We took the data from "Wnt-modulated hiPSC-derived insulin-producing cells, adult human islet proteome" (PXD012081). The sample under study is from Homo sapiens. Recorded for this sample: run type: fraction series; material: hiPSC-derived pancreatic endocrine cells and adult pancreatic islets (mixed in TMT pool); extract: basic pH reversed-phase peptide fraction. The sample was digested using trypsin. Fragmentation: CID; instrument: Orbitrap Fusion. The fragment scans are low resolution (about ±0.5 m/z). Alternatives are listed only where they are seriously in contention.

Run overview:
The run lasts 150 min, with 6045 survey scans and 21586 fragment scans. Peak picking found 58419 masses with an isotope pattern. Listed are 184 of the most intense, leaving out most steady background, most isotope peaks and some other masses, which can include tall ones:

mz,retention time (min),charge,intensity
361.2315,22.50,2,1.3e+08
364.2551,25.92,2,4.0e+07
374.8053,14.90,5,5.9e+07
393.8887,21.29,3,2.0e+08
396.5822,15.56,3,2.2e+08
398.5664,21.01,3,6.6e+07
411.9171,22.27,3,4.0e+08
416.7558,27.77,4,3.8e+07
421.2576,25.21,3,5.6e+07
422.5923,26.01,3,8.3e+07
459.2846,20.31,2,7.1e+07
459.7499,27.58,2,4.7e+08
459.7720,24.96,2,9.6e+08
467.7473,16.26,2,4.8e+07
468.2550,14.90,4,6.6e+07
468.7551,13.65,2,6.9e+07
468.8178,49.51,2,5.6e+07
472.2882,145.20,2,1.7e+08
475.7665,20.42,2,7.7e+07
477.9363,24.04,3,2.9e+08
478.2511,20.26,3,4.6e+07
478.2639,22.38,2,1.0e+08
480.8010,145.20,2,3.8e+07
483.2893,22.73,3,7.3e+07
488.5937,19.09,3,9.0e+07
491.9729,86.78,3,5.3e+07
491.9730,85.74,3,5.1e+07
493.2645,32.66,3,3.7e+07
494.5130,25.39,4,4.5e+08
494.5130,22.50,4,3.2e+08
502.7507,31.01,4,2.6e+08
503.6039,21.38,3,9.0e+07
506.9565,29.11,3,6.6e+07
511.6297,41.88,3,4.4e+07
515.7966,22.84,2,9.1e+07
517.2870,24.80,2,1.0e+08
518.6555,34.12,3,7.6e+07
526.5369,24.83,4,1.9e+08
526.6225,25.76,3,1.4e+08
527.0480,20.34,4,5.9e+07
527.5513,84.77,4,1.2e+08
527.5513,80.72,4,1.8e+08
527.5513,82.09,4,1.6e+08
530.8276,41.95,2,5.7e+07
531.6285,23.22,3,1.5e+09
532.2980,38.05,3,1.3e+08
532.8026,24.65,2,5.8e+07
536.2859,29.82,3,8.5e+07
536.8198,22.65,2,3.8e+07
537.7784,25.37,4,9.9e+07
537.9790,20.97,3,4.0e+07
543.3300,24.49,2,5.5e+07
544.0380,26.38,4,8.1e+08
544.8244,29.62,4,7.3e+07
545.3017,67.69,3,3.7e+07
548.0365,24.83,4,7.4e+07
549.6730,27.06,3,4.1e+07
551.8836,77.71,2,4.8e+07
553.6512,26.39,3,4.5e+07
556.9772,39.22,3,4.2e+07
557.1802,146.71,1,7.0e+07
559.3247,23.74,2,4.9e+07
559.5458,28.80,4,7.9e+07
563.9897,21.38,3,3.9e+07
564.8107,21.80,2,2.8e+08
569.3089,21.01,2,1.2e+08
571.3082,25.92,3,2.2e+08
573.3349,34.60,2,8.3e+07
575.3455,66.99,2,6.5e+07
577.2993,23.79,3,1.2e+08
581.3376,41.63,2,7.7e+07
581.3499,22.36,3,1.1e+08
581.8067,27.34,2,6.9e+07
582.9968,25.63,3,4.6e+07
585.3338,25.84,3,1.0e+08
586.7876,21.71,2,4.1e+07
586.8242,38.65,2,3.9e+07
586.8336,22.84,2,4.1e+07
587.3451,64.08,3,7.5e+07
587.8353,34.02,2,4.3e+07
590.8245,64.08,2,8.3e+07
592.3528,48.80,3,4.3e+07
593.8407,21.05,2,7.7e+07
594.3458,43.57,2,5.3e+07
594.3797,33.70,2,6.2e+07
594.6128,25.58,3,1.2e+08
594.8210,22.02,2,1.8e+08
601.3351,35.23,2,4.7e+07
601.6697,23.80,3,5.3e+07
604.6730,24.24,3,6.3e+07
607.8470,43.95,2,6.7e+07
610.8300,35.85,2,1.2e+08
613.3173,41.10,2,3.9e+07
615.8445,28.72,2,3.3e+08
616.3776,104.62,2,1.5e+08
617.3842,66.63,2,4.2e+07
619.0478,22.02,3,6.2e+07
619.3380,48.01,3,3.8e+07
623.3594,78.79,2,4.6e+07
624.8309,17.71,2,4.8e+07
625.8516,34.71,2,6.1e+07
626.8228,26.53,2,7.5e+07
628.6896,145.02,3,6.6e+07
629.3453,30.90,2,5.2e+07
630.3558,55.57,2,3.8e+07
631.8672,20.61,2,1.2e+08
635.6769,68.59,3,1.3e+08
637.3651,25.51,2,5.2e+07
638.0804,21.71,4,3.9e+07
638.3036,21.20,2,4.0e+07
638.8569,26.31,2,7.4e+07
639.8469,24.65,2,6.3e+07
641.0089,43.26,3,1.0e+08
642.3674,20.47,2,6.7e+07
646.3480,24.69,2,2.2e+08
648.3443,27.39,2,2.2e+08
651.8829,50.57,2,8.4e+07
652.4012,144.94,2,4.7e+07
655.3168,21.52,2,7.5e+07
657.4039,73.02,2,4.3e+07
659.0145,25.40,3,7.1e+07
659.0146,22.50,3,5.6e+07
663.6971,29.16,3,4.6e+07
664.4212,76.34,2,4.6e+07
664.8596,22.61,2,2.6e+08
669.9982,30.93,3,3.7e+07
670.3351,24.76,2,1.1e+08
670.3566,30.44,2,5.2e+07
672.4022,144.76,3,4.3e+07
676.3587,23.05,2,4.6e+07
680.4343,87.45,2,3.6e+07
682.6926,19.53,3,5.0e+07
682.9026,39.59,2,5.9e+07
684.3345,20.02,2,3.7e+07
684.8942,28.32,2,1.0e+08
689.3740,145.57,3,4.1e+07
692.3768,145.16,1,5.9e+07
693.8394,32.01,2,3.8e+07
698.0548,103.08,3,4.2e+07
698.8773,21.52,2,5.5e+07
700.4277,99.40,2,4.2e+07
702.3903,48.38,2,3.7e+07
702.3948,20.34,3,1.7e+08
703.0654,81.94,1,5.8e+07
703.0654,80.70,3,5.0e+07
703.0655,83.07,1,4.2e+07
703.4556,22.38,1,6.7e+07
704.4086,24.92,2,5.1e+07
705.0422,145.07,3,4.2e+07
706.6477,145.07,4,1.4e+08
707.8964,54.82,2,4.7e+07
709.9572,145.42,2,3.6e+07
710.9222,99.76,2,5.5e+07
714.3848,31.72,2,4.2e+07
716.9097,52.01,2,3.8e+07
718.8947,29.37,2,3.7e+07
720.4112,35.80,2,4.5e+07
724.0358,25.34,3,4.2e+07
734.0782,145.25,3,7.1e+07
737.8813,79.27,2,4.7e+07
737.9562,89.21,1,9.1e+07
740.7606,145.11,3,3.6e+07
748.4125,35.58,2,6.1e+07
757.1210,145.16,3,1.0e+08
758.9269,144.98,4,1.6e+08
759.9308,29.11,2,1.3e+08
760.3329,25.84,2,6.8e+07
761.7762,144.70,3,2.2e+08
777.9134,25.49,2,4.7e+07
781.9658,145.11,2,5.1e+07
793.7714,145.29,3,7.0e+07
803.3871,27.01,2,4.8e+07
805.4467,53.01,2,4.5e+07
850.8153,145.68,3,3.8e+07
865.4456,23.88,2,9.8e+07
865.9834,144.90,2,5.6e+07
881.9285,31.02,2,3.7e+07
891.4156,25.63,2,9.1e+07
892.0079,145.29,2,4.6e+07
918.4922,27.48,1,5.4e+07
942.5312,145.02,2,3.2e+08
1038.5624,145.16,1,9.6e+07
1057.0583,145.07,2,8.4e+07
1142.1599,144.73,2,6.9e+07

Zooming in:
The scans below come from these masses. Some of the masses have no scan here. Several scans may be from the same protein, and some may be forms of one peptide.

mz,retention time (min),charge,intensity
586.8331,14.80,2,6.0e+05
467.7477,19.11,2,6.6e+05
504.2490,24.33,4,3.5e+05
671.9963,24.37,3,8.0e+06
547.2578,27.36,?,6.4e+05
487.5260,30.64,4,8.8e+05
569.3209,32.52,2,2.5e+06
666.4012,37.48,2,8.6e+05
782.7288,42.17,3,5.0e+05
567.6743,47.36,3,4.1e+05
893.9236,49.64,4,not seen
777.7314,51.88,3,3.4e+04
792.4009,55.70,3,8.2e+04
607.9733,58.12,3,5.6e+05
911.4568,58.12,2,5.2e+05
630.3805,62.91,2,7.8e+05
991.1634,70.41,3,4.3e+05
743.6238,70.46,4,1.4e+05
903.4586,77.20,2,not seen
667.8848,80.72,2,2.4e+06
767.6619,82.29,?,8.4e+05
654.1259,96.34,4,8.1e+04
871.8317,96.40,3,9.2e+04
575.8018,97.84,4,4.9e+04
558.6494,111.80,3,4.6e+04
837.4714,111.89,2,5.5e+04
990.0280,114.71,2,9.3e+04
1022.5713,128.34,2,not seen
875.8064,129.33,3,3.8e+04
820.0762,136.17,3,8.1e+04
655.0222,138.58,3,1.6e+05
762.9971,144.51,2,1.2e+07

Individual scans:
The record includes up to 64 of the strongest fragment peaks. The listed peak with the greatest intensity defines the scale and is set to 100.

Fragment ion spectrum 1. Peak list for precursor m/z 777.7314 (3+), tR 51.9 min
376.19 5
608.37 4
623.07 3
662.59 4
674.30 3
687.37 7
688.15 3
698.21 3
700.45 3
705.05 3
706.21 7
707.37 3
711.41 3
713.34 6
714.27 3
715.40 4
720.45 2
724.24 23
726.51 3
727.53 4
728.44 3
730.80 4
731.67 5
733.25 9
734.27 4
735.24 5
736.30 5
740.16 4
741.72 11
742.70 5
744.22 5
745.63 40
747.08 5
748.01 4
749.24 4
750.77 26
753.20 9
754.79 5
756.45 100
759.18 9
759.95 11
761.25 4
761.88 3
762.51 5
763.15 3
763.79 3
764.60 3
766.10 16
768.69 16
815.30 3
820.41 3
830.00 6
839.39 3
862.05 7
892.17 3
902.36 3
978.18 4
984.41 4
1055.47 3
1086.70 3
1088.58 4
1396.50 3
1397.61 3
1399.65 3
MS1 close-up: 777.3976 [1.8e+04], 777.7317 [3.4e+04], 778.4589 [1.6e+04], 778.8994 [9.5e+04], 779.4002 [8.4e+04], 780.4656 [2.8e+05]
Identified fragments: 376.19 [y1 +K[TMT6plex]]; 608.37 [y3 +TM]; 724.24 [y11^2]; 687.37 [b11^2]; 862.05 [b14^2 +SM[Oxidation]D]; 978.18 [b16^2 +TM]
Candidates, best first: {"[TMT6plex]-GRPMVISSGMQSM[Oxidation]DTMK[TMT6plex] at M+1": "45%", "another sequence or form": "55%"}

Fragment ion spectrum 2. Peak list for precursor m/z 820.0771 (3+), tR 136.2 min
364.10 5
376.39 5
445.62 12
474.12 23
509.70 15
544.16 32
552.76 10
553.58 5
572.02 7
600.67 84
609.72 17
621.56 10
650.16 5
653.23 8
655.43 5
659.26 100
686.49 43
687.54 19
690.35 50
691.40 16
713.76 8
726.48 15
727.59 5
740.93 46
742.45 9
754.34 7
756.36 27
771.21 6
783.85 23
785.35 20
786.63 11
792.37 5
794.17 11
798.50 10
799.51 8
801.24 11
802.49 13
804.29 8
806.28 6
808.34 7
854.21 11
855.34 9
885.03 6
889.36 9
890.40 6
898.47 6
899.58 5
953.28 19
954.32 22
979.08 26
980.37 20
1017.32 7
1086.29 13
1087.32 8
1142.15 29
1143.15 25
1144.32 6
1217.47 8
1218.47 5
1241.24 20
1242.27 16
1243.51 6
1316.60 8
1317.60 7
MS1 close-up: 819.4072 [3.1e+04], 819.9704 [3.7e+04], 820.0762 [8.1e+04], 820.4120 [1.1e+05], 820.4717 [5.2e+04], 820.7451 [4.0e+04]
Identified fragments: 690.35 [y6]; 979.08 [y8 +C[Carbamidomethyl]E]; 1142.15 [y9 +Y]; 1241.24 [y10 +V]; 621.56 [y10^2]; 785.35 [y14^2]; 655.43 [b4]; 889.36 [b6 +AY]; 1017.32 [b8 +GA]; 552.76 [b9^2 +S]; 1217.47 [b10 +I]; 609.72 [b10^2]; 1316.60 [b11 +V]; 659.26 [b11^2]; 885.03 [b14^2 +YC[Carbamidomethyl]E]; 1086.29 [b9-H2O]; 691.40 [y6+i]; 890.40 [b6+i]; 1087.32 [b9-H2O+i]; 1143.15 [y9+i]; 1218.47 [b10+i]; 1242.27 [y10+i]; 1317.60 [b11+i]
Candidates, best first: {"[TMT6plex]-LAIQAYGASIVYC[Carbamidomethyl]EPSDESR": "90%"}

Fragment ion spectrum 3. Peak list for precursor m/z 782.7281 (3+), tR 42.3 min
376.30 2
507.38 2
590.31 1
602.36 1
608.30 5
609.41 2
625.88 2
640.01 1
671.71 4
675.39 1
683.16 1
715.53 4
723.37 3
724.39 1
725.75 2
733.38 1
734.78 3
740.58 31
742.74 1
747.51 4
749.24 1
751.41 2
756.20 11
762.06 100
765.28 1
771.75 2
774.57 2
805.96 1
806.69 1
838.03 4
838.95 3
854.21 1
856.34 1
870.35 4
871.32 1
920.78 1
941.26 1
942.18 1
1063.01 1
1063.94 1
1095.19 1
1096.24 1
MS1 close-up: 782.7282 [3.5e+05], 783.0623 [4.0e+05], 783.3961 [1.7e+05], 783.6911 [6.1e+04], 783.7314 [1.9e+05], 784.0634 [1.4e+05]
Identified fragments: 376.30 [y1 +K[TMT6plex]]; 608.30 [y3 +TM]; 723.37 [y4 +D]; 870.35 [b14^2]; 671.71 [y10-H2O^2]; 715.53 [y11-H2O^2]; 609.41 [y3+i]; 724.39 [y4+i]
Candidates, best first: {"[TMT6plex]-GRPM[Oxidation]VISSGM[Oxidation]QSMDTMK[TMT6plex]": "70%", "[TMT6plex]-GRPM[Oxidation]VISSGMQSM[Oxidation]DTMK[TMT6plex]": "10%", "[TMT6plex]-GRPMVISSGM[Oxidation]QSM[Oxidation]DTMK[TMT6plex]": "10%"}

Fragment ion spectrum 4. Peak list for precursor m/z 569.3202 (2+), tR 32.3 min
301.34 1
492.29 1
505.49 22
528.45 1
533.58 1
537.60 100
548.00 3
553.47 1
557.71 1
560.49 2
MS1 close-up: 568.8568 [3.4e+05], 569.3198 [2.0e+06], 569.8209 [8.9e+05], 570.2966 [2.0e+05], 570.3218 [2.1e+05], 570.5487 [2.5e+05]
Identified fragments: none
Candidates, best first: {"[TMT6plex]-VM[Oxidation]M[Oxidation]VALGR": "60%", "another sequence or form": "40%"}

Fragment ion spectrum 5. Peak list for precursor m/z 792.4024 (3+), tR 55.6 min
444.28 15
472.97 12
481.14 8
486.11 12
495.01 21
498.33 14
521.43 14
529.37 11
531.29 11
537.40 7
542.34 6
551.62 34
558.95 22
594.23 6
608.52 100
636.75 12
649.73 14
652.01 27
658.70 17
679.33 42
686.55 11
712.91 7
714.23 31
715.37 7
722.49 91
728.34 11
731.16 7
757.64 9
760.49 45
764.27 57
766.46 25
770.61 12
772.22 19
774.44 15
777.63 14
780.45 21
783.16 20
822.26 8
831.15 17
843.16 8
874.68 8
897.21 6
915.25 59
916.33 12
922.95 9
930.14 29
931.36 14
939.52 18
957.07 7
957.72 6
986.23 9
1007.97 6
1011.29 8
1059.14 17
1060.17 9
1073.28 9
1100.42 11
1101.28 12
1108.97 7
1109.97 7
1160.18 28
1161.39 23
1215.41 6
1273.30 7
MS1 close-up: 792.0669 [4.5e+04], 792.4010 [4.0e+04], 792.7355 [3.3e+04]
Identified fragments: 915.25 [y9]; 986.23 [y10 +A]; 1073.28 [y11 +S]; 537.40 [y11^2]; 1160.18 [y12 +S]; 658.70 [y14^2 +GV]; 772.22 [b6]; 1215.41 [b11]; 608.52 [b11^2]; 652.01 [b12^2 +S]; 922.95 [b18^2]; 1101.28 [b22^2]; 897.21 [y9-H2O]; 1007.97 [y22-H2O^2]; 916.33 [y9+i]
Candidates, best first: {"[TMT6plex]-LASTAVESAGVSSAPEGTSPGDR": "90%", "[TMT6plex]-RPEFQTLLTESESEHGER at M+1": "5%"}

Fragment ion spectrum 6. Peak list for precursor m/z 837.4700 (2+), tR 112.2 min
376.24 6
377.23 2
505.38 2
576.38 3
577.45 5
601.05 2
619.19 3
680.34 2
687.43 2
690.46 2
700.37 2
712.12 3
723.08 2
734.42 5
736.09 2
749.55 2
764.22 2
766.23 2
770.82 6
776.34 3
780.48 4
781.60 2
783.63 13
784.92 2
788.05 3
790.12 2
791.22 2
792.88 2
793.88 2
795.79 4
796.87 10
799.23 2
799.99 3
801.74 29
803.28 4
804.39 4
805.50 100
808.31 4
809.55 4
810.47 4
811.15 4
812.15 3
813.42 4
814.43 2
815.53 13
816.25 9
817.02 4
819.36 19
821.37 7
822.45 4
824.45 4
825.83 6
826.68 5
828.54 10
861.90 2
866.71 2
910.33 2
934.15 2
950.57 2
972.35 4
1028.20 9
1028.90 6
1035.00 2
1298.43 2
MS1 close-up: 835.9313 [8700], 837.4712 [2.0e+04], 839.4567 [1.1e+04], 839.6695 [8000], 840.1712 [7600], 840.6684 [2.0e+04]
Identified fragments: 376.24 [y1 +K[TMT6plex]]; 828.54 [precursor-H2O^2]; 377.23 [y1+i]
Candidates, best first: {"[TMT6plex]-ELFQYM[Oxidation]LQK[TMT6plex]": "90%"}

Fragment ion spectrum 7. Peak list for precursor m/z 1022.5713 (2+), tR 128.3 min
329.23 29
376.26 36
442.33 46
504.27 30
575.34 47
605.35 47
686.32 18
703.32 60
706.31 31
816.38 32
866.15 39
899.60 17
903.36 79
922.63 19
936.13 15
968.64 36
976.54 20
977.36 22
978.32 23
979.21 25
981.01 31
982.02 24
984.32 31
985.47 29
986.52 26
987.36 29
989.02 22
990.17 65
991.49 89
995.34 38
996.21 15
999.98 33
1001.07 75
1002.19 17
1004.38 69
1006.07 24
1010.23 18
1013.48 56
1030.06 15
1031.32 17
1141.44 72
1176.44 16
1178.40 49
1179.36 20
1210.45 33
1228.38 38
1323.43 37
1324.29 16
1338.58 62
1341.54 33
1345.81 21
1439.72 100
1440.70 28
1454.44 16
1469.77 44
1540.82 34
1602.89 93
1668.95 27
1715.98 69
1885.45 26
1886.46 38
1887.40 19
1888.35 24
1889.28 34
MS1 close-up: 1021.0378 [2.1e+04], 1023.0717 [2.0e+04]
Identified fragments: 376.26 [y1 +K[TMT6plex]]; 504.27 [y2 +Q]; 575.34 [y3 +A]; 703.32 [y4 +Q]; 816.38 [y5 +I]; 903.36 [y6 +S]; 1031.32 [y7 +Q]; 1178.40 [y8 +F]; 1338.58 [y9 +C[Carbamidomethyl]]; 1439.72 [y10 +T]; 1602.89 [y11 +Y]; 1715.98 [y12 +L]; 329.23 [b1 +[TMT6plex]-V]; 442.33 [b2 +L]; 605.35 [b3 +Y]; 706.31 [b4 +T]; 1141.44 [b7 +C[Carbamidomethyl]FQ]; 1228.38 [b8 +S]; 1341.54 [b9 +I]; 1469.77 [b10 +Q]; 1540.82 [b11 +A]; 1668.95 [b12 +Q]; 686.32 [y4-NH3]; 1179.36 [y8+i]; 1440.70 [y10+i]
Candidates, best first: {"[TMT6plex]-VLYTC[Carbamidomethyl]FQSIQAQK[TMT6plex]": "99%"}

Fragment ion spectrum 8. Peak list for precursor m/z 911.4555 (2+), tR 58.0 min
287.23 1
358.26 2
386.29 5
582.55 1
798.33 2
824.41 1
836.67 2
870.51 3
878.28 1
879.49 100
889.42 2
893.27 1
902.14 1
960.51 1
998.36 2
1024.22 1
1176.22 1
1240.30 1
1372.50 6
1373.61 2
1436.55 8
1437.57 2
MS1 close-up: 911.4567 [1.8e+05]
Identified fragments: 1436.55 [y13]; 386.29 [b2 +[TMT6plex]-GV]; 798.33 [b6]; 998.36 [b8 +AE]; 358.26 [a2]; 1437.57 [y13+i]
Candidates, best first: {"[TMT6plex]-GVPVSEAEC[Carbamidomethyl]TAM[Oxidation]GLR": "90%"}

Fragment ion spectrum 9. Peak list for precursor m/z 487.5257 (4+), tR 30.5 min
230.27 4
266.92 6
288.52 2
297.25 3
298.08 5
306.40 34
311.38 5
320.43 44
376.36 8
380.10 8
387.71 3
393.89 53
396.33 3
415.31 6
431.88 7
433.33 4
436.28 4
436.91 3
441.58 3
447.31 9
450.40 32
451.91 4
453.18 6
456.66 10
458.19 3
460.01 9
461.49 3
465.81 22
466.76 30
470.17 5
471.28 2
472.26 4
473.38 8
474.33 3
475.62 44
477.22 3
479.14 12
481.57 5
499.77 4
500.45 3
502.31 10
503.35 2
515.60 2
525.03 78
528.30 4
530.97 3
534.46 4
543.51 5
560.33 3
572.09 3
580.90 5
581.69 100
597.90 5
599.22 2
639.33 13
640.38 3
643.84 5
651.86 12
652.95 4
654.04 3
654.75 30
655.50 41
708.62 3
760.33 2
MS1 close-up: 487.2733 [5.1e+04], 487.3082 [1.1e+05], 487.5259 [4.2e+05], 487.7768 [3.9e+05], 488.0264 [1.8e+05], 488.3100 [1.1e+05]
Identified fragments: 376.36 [y1 +K[TMT6plex]]; 475.62 [y7^2]; 525.03 [y8^2 +V]; 581.69 [y9^2 +L]; 654.75 [y10^2 +F]; 415.31 [b2 +[TMT6plex]-AN]; 502.31 [b3 +S]; 639.33 [b4 +H]; 320.43 [b4^2]; 393.89 [b5^2 +F]; 450.40 [b6^2 +L]; 503.35 [b3+i]; 640.38 [b4+i]
Candidates, best first: {"[TMT6plex]-ANSHFLVSAGSDRK[TMT6plex]": "99%"}

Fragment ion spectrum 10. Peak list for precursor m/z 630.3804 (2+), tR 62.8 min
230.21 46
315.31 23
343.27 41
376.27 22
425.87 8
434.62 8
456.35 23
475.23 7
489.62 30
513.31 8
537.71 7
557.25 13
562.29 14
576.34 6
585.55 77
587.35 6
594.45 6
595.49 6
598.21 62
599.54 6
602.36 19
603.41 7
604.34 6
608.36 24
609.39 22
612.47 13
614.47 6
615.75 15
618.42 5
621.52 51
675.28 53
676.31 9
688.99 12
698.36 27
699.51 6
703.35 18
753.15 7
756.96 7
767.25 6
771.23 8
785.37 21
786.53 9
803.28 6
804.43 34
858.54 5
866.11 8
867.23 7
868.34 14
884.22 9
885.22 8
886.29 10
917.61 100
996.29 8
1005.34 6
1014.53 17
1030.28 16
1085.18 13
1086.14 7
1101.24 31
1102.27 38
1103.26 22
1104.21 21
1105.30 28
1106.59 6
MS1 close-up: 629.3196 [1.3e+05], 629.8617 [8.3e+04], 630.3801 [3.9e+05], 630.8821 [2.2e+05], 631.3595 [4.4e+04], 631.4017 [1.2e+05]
Identified fragments: 475.23 [y4]; 562.29 [y5 +S]; 675.28 [y6 +L]; 804.43 [y7 +E]; 917.61 [y8 +L]; 343.27 [b1 +[TMT6plex]-I]; 456.35 [b2 +L]; 585.55 [b3 +E]; 698.36 [b4 +L]; 785.37 [b5 +S]; 1014.53 [b7 +TQ]; 315.31 [a1]; 557.25 [a3]; 858.54 [a6]; 621.52 [precursor-H2O^2]; 676.31 [y6+i]; 699.51 [b4+i]; 786.53 [b5+i]
Candidates, best first: {"[TMT6plex]-ILELSTQAR": "99%"}

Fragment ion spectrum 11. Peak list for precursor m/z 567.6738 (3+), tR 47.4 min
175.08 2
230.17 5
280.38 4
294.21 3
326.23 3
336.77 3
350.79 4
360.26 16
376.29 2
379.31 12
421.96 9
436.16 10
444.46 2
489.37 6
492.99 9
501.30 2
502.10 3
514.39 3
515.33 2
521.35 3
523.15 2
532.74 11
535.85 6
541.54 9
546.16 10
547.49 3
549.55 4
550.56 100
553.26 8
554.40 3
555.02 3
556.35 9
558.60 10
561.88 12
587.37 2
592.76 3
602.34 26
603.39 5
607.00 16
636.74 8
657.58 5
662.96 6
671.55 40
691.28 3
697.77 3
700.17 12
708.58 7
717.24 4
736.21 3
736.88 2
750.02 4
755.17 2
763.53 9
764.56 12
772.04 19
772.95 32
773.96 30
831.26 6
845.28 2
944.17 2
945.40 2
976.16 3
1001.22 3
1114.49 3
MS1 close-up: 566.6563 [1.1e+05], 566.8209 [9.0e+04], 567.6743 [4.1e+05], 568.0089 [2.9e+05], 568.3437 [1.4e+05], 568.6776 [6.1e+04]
Identified fragments: 175.08 [y1 +R]; 360.26 [y3 +GQ]; 489.37 [y4 +E]; 602.34 [y5 +I]; 717.24 [y6 +D]; 831.26 [y7 +N]; 501.30 [y9^2 +GI]; 1114.49 [y10 +L]; 587.37 [b1 +[TMT6plex]-K[TMT6plex]]; 379.31 [b3^2 +LG]; 436.16 [b4^2 +I]; 492.99 [b5^2 +N]; 550.56 [b6^2 +D]; 607.00 [b7^2 +I]; 671.55 [b8^2 +E]; 700.17 [b9^2 +G]; 541.54 [b6-H2O^2]; 561.88 [precursor-H2O^3]; 603.39 [y5+i]
Candidates, best first: {"[TMT6plex]-K[TMT6plex]LGINDIEGQR": "99%"}

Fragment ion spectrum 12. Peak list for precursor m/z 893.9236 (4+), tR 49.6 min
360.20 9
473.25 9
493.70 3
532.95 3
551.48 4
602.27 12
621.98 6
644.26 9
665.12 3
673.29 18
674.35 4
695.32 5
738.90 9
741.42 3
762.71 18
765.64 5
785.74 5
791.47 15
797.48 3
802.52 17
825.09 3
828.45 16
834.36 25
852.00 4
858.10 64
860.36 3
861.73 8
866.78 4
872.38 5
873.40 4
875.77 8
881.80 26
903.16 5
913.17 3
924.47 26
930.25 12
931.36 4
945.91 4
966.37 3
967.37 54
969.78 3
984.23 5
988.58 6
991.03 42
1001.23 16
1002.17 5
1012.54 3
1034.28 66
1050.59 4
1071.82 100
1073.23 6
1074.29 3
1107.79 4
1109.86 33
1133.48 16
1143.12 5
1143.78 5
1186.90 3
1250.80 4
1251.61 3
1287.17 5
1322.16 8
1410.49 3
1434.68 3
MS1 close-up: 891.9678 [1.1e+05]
Identified fragments: 360.20 [y3 +NAR]; 473.25 [y4 +I]; 602.27 [y5 +E]; 673.29 [y6 +A]; 802.52 [y7 +E]; 930.25 [y8 +Q]; 1001.23 [y9 +A]; 551.48 [b5^2]; 762.71 [b16^3]; 1186.90 [b17^2 +S]; 834.36 [b18^3 +Q]; 858.10 [b19^3 +A]; 1322.16 [b20^2 +A]; 924.47 [b21^3 +Q]; 967.37 [b22^3 +E]; 991.03 [b23^3 +A]; 1071.82 [b25^3 +EI]; 1109.86 [b26^3 +N]; 1133.48 [b27^3 +A]; 644.26 [b7^2 or y12^2]; 881.80 [b20^3 or y17-H2O^2]; 1034.28 [b24^3 or b14^2]; 674.35 [y6+i]; 931.36 [y8+i]; 1002.17 [y9+i]
Candidates, best first: {"[TMT6plex]-RK[TMT6plex]QDDADQDMMM[Oxidation]AGM[Oxidation]ASQAAQEAEINAR": "15%", "[TMT6plex]-RK[TMT6plex]QDDADQDMM[Oxidation]MAGM[Oxidation]ASQAAQEAEINAR": "15%", "[TMT6plex]-RK[TMT6plex]QDDADQDMM[Oxidation]M[Oxidation]AGMASQAAQEAEINAR": "15%", "[TMT6plex]-RK[TMT6plex]QDDADQDM[Oxidation]MM[Oxidation]AGMASQAAQEAEINAR": "15%", "another sequence or form": "40%"}

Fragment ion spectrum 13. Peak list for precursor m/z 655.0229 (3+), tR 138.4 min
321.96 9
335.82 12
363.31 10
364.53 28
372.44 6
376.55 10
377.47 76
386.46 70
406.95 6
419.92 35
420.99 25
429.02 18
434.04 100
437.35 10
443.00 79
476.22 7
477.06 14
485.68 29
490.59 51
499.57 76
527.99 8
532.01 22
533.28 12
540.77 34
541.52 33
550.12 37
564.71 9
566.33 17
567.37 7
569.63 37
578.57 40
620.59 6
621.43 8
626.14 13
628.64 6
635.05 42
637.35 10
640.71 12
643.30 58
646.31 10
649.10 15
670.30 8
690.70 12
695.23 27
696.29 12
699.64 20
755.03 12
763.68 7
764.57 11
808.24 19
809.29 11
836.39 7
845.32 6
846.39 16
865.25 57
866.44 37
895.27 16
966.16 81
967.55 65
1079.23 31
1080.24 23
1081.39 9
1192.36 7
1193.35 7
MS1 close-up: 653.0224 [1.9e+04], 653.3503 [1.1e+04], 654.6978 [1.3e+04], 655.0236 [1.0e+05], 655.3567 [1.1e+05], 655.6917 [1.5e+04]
Identified fragments: 566.33 [y4]; 695.23 [y5 +E]; 808.24 [y6 +L]; 865.25 [y7 +G]; 966.16 [y8 +T]; 1079.23 [y9 +I]; 1192.36 [y10 +L]; 533.28 [b3 +[TMT6plex]-MAT]; 670.30 [b4 +H]; 335.82 [b4^2]; 386.46 [b5^2 +T]; 443.00 [b6^2 +L]; 499.57 [b7^2 +I]; 550.12 [b8^2 +T]; 578.57 [b9^2 +G]; 635.05 [b10^2 +L]; 699.64 [b11^2 +E]; 763.68 [b12^2 +E]; 845.32 [b13^2 +Y]; 895.27 [b14^2 +V]; 836.39 [b13-H2O^2]; 540.77 [y9^2 or b8-H2O^2]; 649.10 [precursor-H2O^3]; 567.37 [y4+i]; 696.29 [y5+i]; 809.29 [y6+i]; 866.44 [y7+i]; 1080.24 [y9+i]
Candidates, best first: {"[TMT6plex]-MATHTLITGLEEYVR": "99%"}

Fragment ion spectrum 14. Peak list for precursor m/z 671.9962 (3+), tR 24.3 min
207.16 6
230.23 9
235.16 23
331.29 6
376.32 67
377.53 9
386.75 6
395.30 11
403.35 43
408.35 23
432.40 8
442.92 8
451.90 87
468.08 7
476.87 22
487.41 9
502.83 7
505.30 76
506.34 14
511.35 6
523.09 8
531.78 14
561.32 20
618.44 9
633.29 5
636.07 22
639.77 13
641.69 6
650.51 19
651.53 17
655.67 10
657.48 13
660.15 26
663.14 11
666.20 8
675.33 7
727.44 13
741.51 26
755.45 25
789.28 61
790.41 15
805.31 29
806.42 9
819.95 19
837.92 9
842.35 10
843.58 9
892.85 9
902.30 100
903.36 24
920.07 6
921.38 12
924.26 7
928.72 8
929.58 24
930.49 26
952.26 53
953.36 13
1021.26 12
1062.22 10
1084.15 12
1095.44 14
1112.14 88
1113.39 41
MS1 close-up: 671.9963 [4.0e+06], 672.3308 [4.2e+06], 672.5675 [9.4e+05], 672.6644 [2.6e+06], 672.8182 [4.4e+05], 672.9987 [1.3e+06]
Identified fragments: 376.32 [y1 +K[TMT6plex]]; 505.30 [y2 +E]; 805.31 [y4 +HY]; 902.30 [y5 +P]; 451.90 [y5^2]; 1062.22 [y6 +C[Carbamidomethyl]]; 531.78 [y6^2]; 727.44 [y9^2 +NNY]; 842.35 [y11^2 +TE]; 331.29 [b1 +[TMT6plex]-T]; 561.32 [b3 +TE]; 675.33 [b4 +N]; 789.28 [b5 +N]; 952.26 [b6 +Y]; 476.87 [b6^2]; 1112.14 [b7 +C[Carbamidomethyl]]; 755.45 [b10^2 +PHY]; 819.95 [b11^2 +E]; 403.35 [y4^2 or y7-H2O^3]; 666.20 [precursor-H2O^3]; 506.34 [y2+i]; 790.41 [b5+i]; 806.42 [y4+i]; 903.36 [y5+i]; 953.36 [b6+i]
Candidates, best first: {"[TMT6plex]-TTENNYC[Carbamidomethyl]PHYEK[TMT6plex]": "99%"}

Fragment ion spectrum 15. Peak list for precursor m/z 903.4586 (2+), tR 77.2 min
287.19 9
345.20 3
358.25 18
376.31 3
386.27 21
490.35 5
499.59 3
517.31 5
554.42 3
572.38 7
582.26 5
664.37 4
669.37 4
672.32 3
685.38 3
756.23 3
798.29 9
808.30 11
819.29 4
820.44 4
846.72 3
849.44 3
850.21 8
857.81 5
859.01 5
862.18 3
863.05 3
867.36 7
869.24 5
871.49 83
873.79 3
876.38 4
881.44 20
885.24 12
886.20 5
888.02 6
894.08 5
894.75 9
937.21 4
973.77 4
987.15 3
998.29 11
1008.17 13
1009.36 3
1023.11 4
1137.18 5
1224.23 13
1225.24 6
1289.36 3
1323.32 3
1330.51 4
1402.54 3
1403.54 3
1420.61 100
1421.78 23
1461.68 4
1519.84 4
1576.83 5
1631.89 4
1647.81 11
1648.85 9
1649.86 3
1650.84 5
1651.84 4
Against scan 8, this peptide measures about 15.99 Da lighter. The peaks in common include that scan's b2, b6 and b8. Moved by the same mass: that scan's y13 to 1420.61.
Identified fragments: 345.20 [y3 +GLR]; 808.30 [y7]; 937.21 [y8 +E]; 1008.17 [y9 +A]; 1224.23 [y11 +SE]; 1420.61 [y13 +PV]; 287.19 [b1 +[TMT6plex]-G]; 386.27 [b2 +V]; 582.26 [b4 +PV]; 669.37 [b5 +S]; 798.29 [b6 +E]; 869.24 [b7 +A]; 998.29 [b8 +E]; 1330.51 [b11 +C[Carbamidomethyl]TA]; 1461.68 [b12 +M]; 1631.89 [b14 +GL]; 1402.54 [y13-H2O]; 358.25 [a2]; 554.42 [a4]; 1009.36 [y9+i]; 1225.24 [y11+i]; 1421.78 [y13+i]
Candidates, best first: {"[TMT6plex]-GVPVSEAEC[Carbamidomethyl]TAMGLR": "99%"}

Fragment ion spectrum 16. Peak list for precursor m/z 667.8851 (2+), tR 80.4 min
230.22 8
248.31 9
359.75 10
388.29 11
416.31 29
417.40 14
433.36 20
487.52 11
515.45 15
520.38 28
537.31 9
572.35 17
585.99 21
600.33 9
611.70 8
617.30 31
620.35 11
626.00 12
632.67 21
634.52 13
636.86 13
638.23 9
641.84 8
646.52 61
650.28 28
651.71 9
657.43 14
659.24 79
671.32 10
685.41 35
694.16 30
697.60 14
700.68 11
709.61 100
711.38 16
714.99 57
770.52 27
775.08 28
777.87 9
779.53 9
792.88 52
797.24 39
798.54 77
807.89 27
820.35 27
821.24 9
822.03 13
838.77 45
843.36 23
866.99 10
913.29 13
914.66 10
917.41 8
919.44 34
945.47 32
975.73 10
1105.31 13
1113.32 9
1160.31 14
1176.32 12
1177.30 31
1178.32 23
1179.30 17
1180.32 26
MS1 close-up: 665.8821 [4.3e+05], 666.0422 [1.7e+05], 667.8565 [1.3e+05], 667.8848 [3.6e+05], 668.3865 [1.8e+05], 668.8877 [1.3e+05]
Identified fragments: 537.31 [y4]; 650.28 [y5 +L]; 820.35 [y7 +GL]; 919.44 [y8 +V]; 572.35 [b4]; 685.41 [b5 +L]; 798.54 [b6 +L]; 945.47 [b7 +F]; 659.24 [precursor-H2O^2]; 821.24 [y7+i]
Candidates, best first: {"[TMT6plex]-GEVGLLFTNR": "99%"}

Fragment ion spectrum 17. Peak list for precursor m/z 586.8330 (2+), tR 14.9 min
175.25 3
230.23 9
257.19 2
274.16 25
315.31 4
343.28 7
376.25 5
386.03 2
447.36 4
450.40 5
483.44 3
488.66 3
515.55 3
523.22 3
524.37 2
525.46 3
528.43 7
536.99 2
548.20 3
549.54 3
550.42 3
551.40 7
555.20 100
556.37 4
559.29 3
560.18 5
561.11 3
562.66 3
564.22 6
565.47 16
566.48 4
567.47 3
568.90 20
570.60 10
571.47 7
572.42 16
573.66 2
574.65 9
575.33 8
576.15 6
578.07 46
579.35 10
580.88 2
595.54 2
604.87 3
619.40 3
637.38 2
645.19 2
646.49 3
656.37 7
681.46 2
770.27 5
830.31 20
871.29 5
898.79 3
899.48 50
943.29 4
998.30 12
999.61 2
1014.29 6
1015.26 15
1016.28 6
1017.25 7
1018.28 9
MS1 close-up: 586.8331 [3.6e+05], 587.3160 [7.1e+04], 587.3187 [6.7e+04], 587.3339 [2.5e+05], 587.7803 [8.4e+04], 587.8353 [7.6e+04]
Identified fragments: 175.25 [y1 +R]; 274.16 [y2 +V]; 830.31 [y7]; 343.28 [b1 +[TMT6plex]-I]; 528.43 [b3 +GQ]; 656.37 [b4 +Q]; 899.48 [b6 +NE]; 257.19 [y2-NH3]; 315.31 [a1]; 578.07 [precursor-H2O^2]
Candidates, best first: {"[TMT6plex]-IGQQNEVR": "99%"}

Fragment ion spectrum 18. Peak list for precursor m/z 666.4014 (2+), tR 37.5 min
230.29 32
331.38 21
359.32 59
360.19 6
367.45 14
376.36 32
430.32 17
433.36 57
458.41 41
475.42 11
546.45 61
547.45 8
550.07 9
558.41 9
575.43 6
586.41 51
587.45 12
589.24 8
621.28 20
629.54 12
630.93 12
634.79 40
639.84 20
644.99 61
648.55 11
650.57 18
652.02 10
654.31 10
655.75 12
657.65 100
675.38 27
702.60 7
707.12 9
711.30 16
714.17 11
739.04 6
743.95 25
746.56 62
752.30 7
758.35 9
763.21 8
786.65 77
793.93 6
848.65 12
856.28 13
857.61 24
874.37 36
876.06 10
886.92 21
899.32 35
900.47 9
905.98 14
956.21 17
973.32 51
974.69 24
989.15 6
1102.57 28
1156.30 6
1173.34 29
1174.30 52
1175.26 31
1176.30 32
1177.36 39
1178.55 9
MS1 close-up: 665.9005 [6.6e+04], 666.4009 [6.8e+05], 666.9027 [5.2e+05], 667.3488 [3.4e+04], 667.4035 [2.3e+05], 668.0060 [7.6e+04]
Identified fragments: 376.36 [y1 +K[TMT6plex]]; 433.36 [y2 +G]; 546.45 [y3 +I]; 675.38 [y4 +E]; 746.56 [y5 +A]; 874.37 [y6 +Q]; 973.32 [y7 +V]; 359.32 [b1 +[TMT6plex]-E]; 458.41 [b2 +V]; 586.41 [b3 +Q]; 786.65 [b5 +AE]; 899.32 [b6 +I]; 857.61 [y6-NH3]; 331.38 [a1]; 430.32 [a2]; 558.41 [a3]; 657.65 [precursor-H2O^2]; 360.19 [b1+i]; 547.45 [y3+i]; 587.45 [b3+i]; 900.47 [b6+i]
Candidates, best first: {"[TMT6plex]-EVQAEIGK[TMT6plex]": "99%"}

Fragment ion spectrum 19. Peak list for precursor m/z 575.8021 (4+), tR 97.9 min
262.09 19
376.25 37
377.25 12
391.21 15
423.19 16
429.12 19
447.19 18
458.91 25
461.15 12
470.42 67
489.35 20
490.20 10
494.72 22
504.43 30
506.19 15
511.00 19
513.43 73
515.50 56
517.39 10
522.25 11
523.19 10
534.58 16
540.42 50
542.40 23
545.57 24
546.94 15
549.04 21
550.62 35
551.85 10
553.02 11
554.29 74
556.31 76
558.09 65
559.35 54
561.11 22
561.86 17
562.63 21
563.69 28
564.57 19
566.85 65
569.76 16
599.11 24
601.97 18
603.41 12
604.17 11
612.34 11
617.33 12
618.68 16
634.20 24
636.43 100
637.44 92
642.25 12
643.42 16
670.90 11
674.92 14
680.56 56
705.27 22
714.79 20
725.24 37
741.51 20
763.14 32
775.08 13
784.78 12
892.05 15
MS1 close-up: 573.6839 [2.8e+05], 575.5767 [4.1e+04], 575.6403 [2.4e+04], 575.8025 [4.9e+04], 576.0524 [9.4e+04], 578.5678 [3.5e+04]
Identified fragments: 262.09 [y2 +SR]; 391.21 [y3 +E]; 506.19 [y4 +D]; 634.20 [y5 +Q]; 763.14 [y6 +E]; 458.91 [b6^2]; 470.42 [b10^3]; 513.43 [b11^3 +E]; 556.31 [b12^3 +E]; 680.56 [b15^3 +QDE]; 515.50 [y8^2 or b7^2]; 636.43 [y10^2 or b9^2]
Candidates, best first: {"[TMT6plex]-RAFLQAILEHEEQDESR": "95%"}

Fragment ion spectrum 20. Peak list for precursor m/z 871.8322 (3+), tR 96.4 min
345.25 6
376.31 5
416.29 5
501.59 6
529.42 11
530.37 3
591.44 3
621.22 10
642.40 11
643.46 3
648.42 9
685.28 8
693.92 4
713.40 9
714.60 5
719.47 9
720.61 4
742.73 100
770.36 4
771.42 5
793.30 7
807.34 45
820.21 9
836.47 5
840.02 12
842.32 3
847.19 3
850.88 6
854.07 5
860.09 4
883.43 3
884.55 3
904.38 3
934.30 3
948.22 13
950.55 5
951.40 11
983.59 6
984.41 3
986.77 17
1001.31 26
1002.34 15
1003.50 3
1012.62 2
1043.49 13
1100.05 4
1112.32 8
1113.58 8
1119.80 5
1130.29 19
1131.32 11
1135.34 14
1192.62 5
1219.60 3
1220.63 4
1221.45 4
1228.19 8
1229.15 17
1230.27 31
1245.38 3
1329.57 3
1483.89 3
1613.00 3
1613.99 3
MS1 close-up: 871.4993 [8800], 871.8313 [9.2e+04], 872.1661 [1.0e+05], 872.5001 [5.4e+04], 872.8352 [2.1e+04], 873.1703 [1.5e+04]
Identified fragments: 376.31 [y1 +K[TMT6plex]]; 591.44 [y3 +SQ]; 648.42 [y4 +G]; 719.47 [y5 +A]; 904.38 [y7 +GQ]; 951.40 [y14^2]; 986.77 [y15^2 +A]; 1043.49 [y16^2 +L]; 1135.34 [y18^2 +AL]; 345.25 [b1 +[TMT6plex]-D]; 416.29 [b2 +A]; 529.42 [b3 +L]; 642.40 [b4 +L]; 713.40 [b5 +A]; 770.36 [b6 +G]; 883.43 [b7 +L]; 621.22 [b8^2 +K[TMT6plex]]; 1483.89 [b10 +QD]; 742.73 [b10^2]; 1613.00 [b11 +E]; 807.34 [b11^2]; 948.22 [b14^2 +PGQ]; 1119.80 [b18^2]; 1113.58 [y9-NH3]; 530.37 [b3+i]; 643.46 [b4+i]; 714.60 [b5+i]; 720.61 [y5+i]; 1613.99 [b11+i]
Candidates, best first: {"[TMT6plex]-DALLAGLK[TMT6plex]QDEPGQAGSQK[TMT6plex]": "99%"}

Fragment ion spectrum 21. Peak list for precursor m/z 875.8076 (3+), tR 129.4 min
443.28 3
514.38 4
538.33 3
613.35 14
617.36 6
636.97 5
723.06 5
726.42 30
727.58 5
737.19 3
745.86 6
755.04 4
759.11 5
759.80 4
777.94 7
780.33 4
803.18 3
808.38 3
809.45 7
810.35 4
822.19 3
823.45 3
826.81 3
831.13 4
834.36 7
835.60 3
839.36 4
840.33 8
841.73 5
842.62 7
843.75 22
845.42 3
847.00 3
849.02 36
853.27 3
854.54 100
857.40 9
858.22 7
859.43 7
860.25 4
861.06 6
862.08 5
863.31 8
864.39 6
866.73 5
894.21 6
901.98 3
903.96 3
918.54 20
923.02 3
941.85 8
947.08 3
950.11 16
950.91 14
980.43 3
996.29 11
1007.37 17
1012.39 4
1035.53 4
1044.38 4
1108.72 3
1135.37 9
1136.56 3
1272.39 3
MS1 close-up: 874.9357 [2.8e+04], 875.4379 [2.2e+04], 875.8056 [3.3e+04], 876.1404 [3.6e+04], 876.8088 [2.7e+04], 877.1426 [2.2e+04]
Identified fragments: 780.33 [y6]; 894.21 [y7 +N]; 1007.37 [y8 +I]; 1272.39 [y10 +HQ]; 853.27 [y15^2]; 901.98 [y16^2 +P]; 950.11 [y17^2 +P]; 613.35 [b4]; 726.42 [b5 +I]; 823.45 [b6 +P]; 1044.38 [b18^2]; 857.40 [b15-H2O^2]; 941.85 [y17-NH3^2 or y17-H2O^2]; 1135.37 [y9 or b10]; 727.58 [b5+i]
Candidates, best first: {"[TMT6plex]-NVAVIPPGTGM[Oxidation]AHQINLEYLSR": "98%"}

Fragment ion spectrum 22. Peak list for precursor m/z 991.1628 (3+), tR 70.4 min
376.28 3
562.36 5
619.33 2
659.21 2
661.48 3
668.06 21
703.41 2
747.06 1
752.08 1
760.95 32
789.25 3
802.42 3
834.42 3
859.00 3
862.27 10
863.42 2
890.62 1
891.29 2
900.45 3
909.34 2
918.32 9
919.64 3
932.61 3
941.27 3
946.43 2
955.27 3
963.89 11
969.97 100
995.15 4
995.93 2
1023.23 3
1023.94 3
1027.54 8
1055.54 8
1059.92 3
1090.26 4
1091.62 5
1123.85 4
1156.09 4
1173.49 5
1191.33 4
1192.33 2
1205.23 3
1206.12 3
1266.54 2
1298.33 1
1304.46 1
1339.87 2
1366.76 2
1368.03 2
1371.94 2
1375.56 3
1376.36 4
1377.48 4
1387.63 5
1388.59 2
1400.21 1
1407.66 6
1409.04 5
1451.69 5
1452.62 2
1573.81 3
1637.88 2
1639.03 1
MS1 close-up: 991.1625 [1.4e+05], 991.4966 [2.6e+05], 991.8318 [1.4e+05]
Identified fragments: 376.28 [y1 +K[TMT6plex]]; 562.36 [y2 +W]; 661.48 [y3 +V]; 789.25 [y4 +Q]; 918.32 [y5 +E]; 1090.26 [y7 +GD]; 1451.69 [y10 +M[Oxidation]LT]; 1055.54 [y14^2]; 862.27 [b5]; 668.06 [b7^2 +K[TMT6plex]D]; 703.41 [b8^2 +A]; 760.95 [b9^2 +D]; 941.27 [b12^2 +M[Oxidation]LT]; 969.97 [b13^2 +G]; 1027.54 [b14^2 +D]; 1156.09 [b16^2 +EQ]; 900.45 [y5-H2O]; 1173.49 [y8-H2O]; 1387.63 [b8-H2O]; 863.42 [b5+i]; 1452.62 [y10+i]
Candidates, best first: {"[TMT6plex]-C[Carbamidomethyl]QTQDK[TMT6plex]DADM[Oxidation]LTGDEQVWK[TMT6plex]": "99%"}

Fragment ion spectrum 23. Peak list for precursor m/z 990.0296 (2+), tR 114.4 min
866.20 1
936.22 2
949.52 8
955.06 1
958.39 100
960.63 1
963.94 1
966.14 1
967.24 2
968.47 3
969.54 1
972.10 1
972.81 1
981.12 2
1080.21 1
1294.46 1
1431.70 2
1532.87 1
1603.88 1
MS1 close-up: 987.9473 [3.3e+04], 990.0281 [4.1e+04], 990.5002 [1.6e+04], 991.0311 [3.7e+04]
Identified fragments: 949.52 [y8-NH3]
Candidates, best first: {"[TMT6plex]-M[Oxidation]ATHTLITGLEEYVR": "60%", "another sequence or form": "40%"}

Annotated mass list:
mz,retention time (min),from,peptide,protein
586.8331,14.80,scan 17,[TMT6plex]-IGQQNEVR,SMARCA4 (or a close relative)
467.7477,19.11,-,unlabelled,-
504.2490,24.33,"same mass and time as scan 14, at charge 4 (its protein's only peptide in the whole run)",[TMT6plex]-TTENNYC[Carbamidomethyl]PHYEK[TMT6plex],EFNB1 (rests on one peptide)
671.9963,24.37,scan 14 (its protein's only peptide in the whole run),[TMT6plex]-TTENNYC[Carbamidomethyl]PHYEK[TMT6plex],EFNB1 (rests on one peptide)
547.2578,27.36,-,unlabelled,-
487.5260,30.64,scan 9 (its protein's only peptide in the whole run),[TMT6plex]-ANSHFLVSAGSDRK[TMT6plex],GTF3C2 (rests on one peptide)
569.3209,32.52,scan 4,[TMT6plex]-VM[Oxidation]M[Oxidation]VALGR (uncertain),"MRTO4, if the peptide is right"
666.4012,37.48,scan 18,[TMT6plex]-EVQAEIGK[TMT6plex],RNF40
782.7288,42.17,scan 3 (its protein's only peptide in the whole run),[TMT6plex]-GRPM[Oxidation]VISSGM[Oxidation]QSMDTMK[TMT6plex] (site uncertain),NANS (rests on one peptide)
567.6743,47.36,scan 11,[TMT6plex]-K[TMT6plex]LGINDIEGQR,ARID2
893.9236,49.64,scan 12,[TMT6plex]-RK[TMT6plex]QDDADQDMMM[Oxidation]AGM[Oxidation]ASQAAQEAEINAR (only a guess),"LAMC1, if the peptide is right"
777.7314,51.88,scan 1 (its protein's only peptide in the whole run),[TMT6plex]-GRPMVISSGMQSM[Oxidation]DTMK[TMT6plex] at M+1 (only a guess),"NANS, if the peptide is right (rests on one peptide)"
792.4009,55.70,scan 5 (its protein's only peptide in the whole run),[TMT6plex]-LASTAVESAGVSSAPEGTSPGDR,CCDC8 (rests on one peptide)
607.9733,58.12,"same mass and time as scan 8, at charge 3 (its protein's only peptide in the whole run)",[TMT6plex]-GVPVSEAEC[Carbamidomethyl]TAM[Oxidation]GLR,MTARC2 (or a close relative) (rests on one peptide)
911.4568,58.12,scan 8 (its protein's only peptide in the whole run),[TMT6plex]-GVPVSEAEC[Carbamidomethyl]TAM[Oxidation]GLR,MTARC2 (or a close relative) (rests on one peptide)
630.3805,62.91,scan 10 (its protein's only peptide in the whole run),[TMT6plex]-ILELSTQAR,CTNNAL1 (rests on one peptide)
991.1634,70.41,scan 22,[TMT6plex]-C[Carbamidomethyl]QTQDK[TMT6plex]DADM[Oxidation]LTGDEQVWK[TMT6plex],SMYD3
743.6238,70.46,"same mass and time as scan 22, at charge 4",[TMT6plex]-C[Carbamidomethyl]QTQDK[TMT6plex]DADM[Oxidation]LTGDEQVWK[TMT6plex],SMYD3
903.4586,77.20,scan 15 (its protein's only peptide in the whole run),[TMT6plex]-GVPVSEAEC[Carbamidomethyl]TAMGLR,MTARC2 (or a close relative) (rests on one peptide)
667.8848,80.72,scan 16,[TMT6plex]-GEVGLLFTNR,MRTO4
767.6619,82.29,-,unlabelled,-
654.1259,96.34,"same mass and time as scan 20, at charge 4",[TMT6plex]-DALLAGLK[TMT6plex]QDEPGQAGSQK[TMT6plex],ARID2
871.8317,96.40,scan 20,[TMT6plex]-DALLAGLK[TMT6plex]QDEPGQAGSQK[TMT6plex],ARID2
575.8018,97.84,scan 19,[TMT6plex]-RAFLQAILEHEEQDESR,SMARCA4
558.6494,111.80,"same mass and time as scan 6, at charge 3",[TMT6plex]-ELFQYM[Oxidation]LQK[TMT6plex],ATAT1
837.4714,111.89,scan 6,[TMT6plex]-ELFQYM[Oxidation]LQK[TMT6plex],ATAT1
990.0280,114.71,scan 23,[TMT6plex]-M[Oxidation]ATHTLITGLEEYVR (uncertain),"BAG6, if the peptide is right"
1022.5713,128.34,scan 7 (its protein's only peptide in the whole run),[TMT6plex]-VLYTC[Carbamidomethyl]FQSIQAQK[TMT6plex],BRCC3 (rests on one peptide)
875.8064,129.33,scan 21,[TMT6plex]-NVAVIPPGTGM[Oxidation]AHQINLEYLSR,IREB2
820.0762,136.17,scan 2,[TMT6plex]-LAIQAYGASIVYC[Carbamidomethyl]EPSDESR,SRR
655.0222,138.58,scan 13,[TMT6plex]-MATHTLITGLEEYVR,BAG6
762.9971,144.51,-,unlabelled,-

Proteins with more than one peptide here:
- Scans 11 and 20: 2 peptides of AT-rich interactive domain-containing protein 2 (ARID2, Q68CP9). These scans cover residues 275-285 and 1694-1712 of its 1835 residues.
- Scans 17 and 19: 2 peptides of SWI/SNF-related matrix-associated actin-dependent regulator of chromatin subfamily A member 4 (SMARCA4, P51532). These scans cover residues 1193-1200 and 1244-1260 of its 1647 residues. 1 of the peptides could also come from a close relative.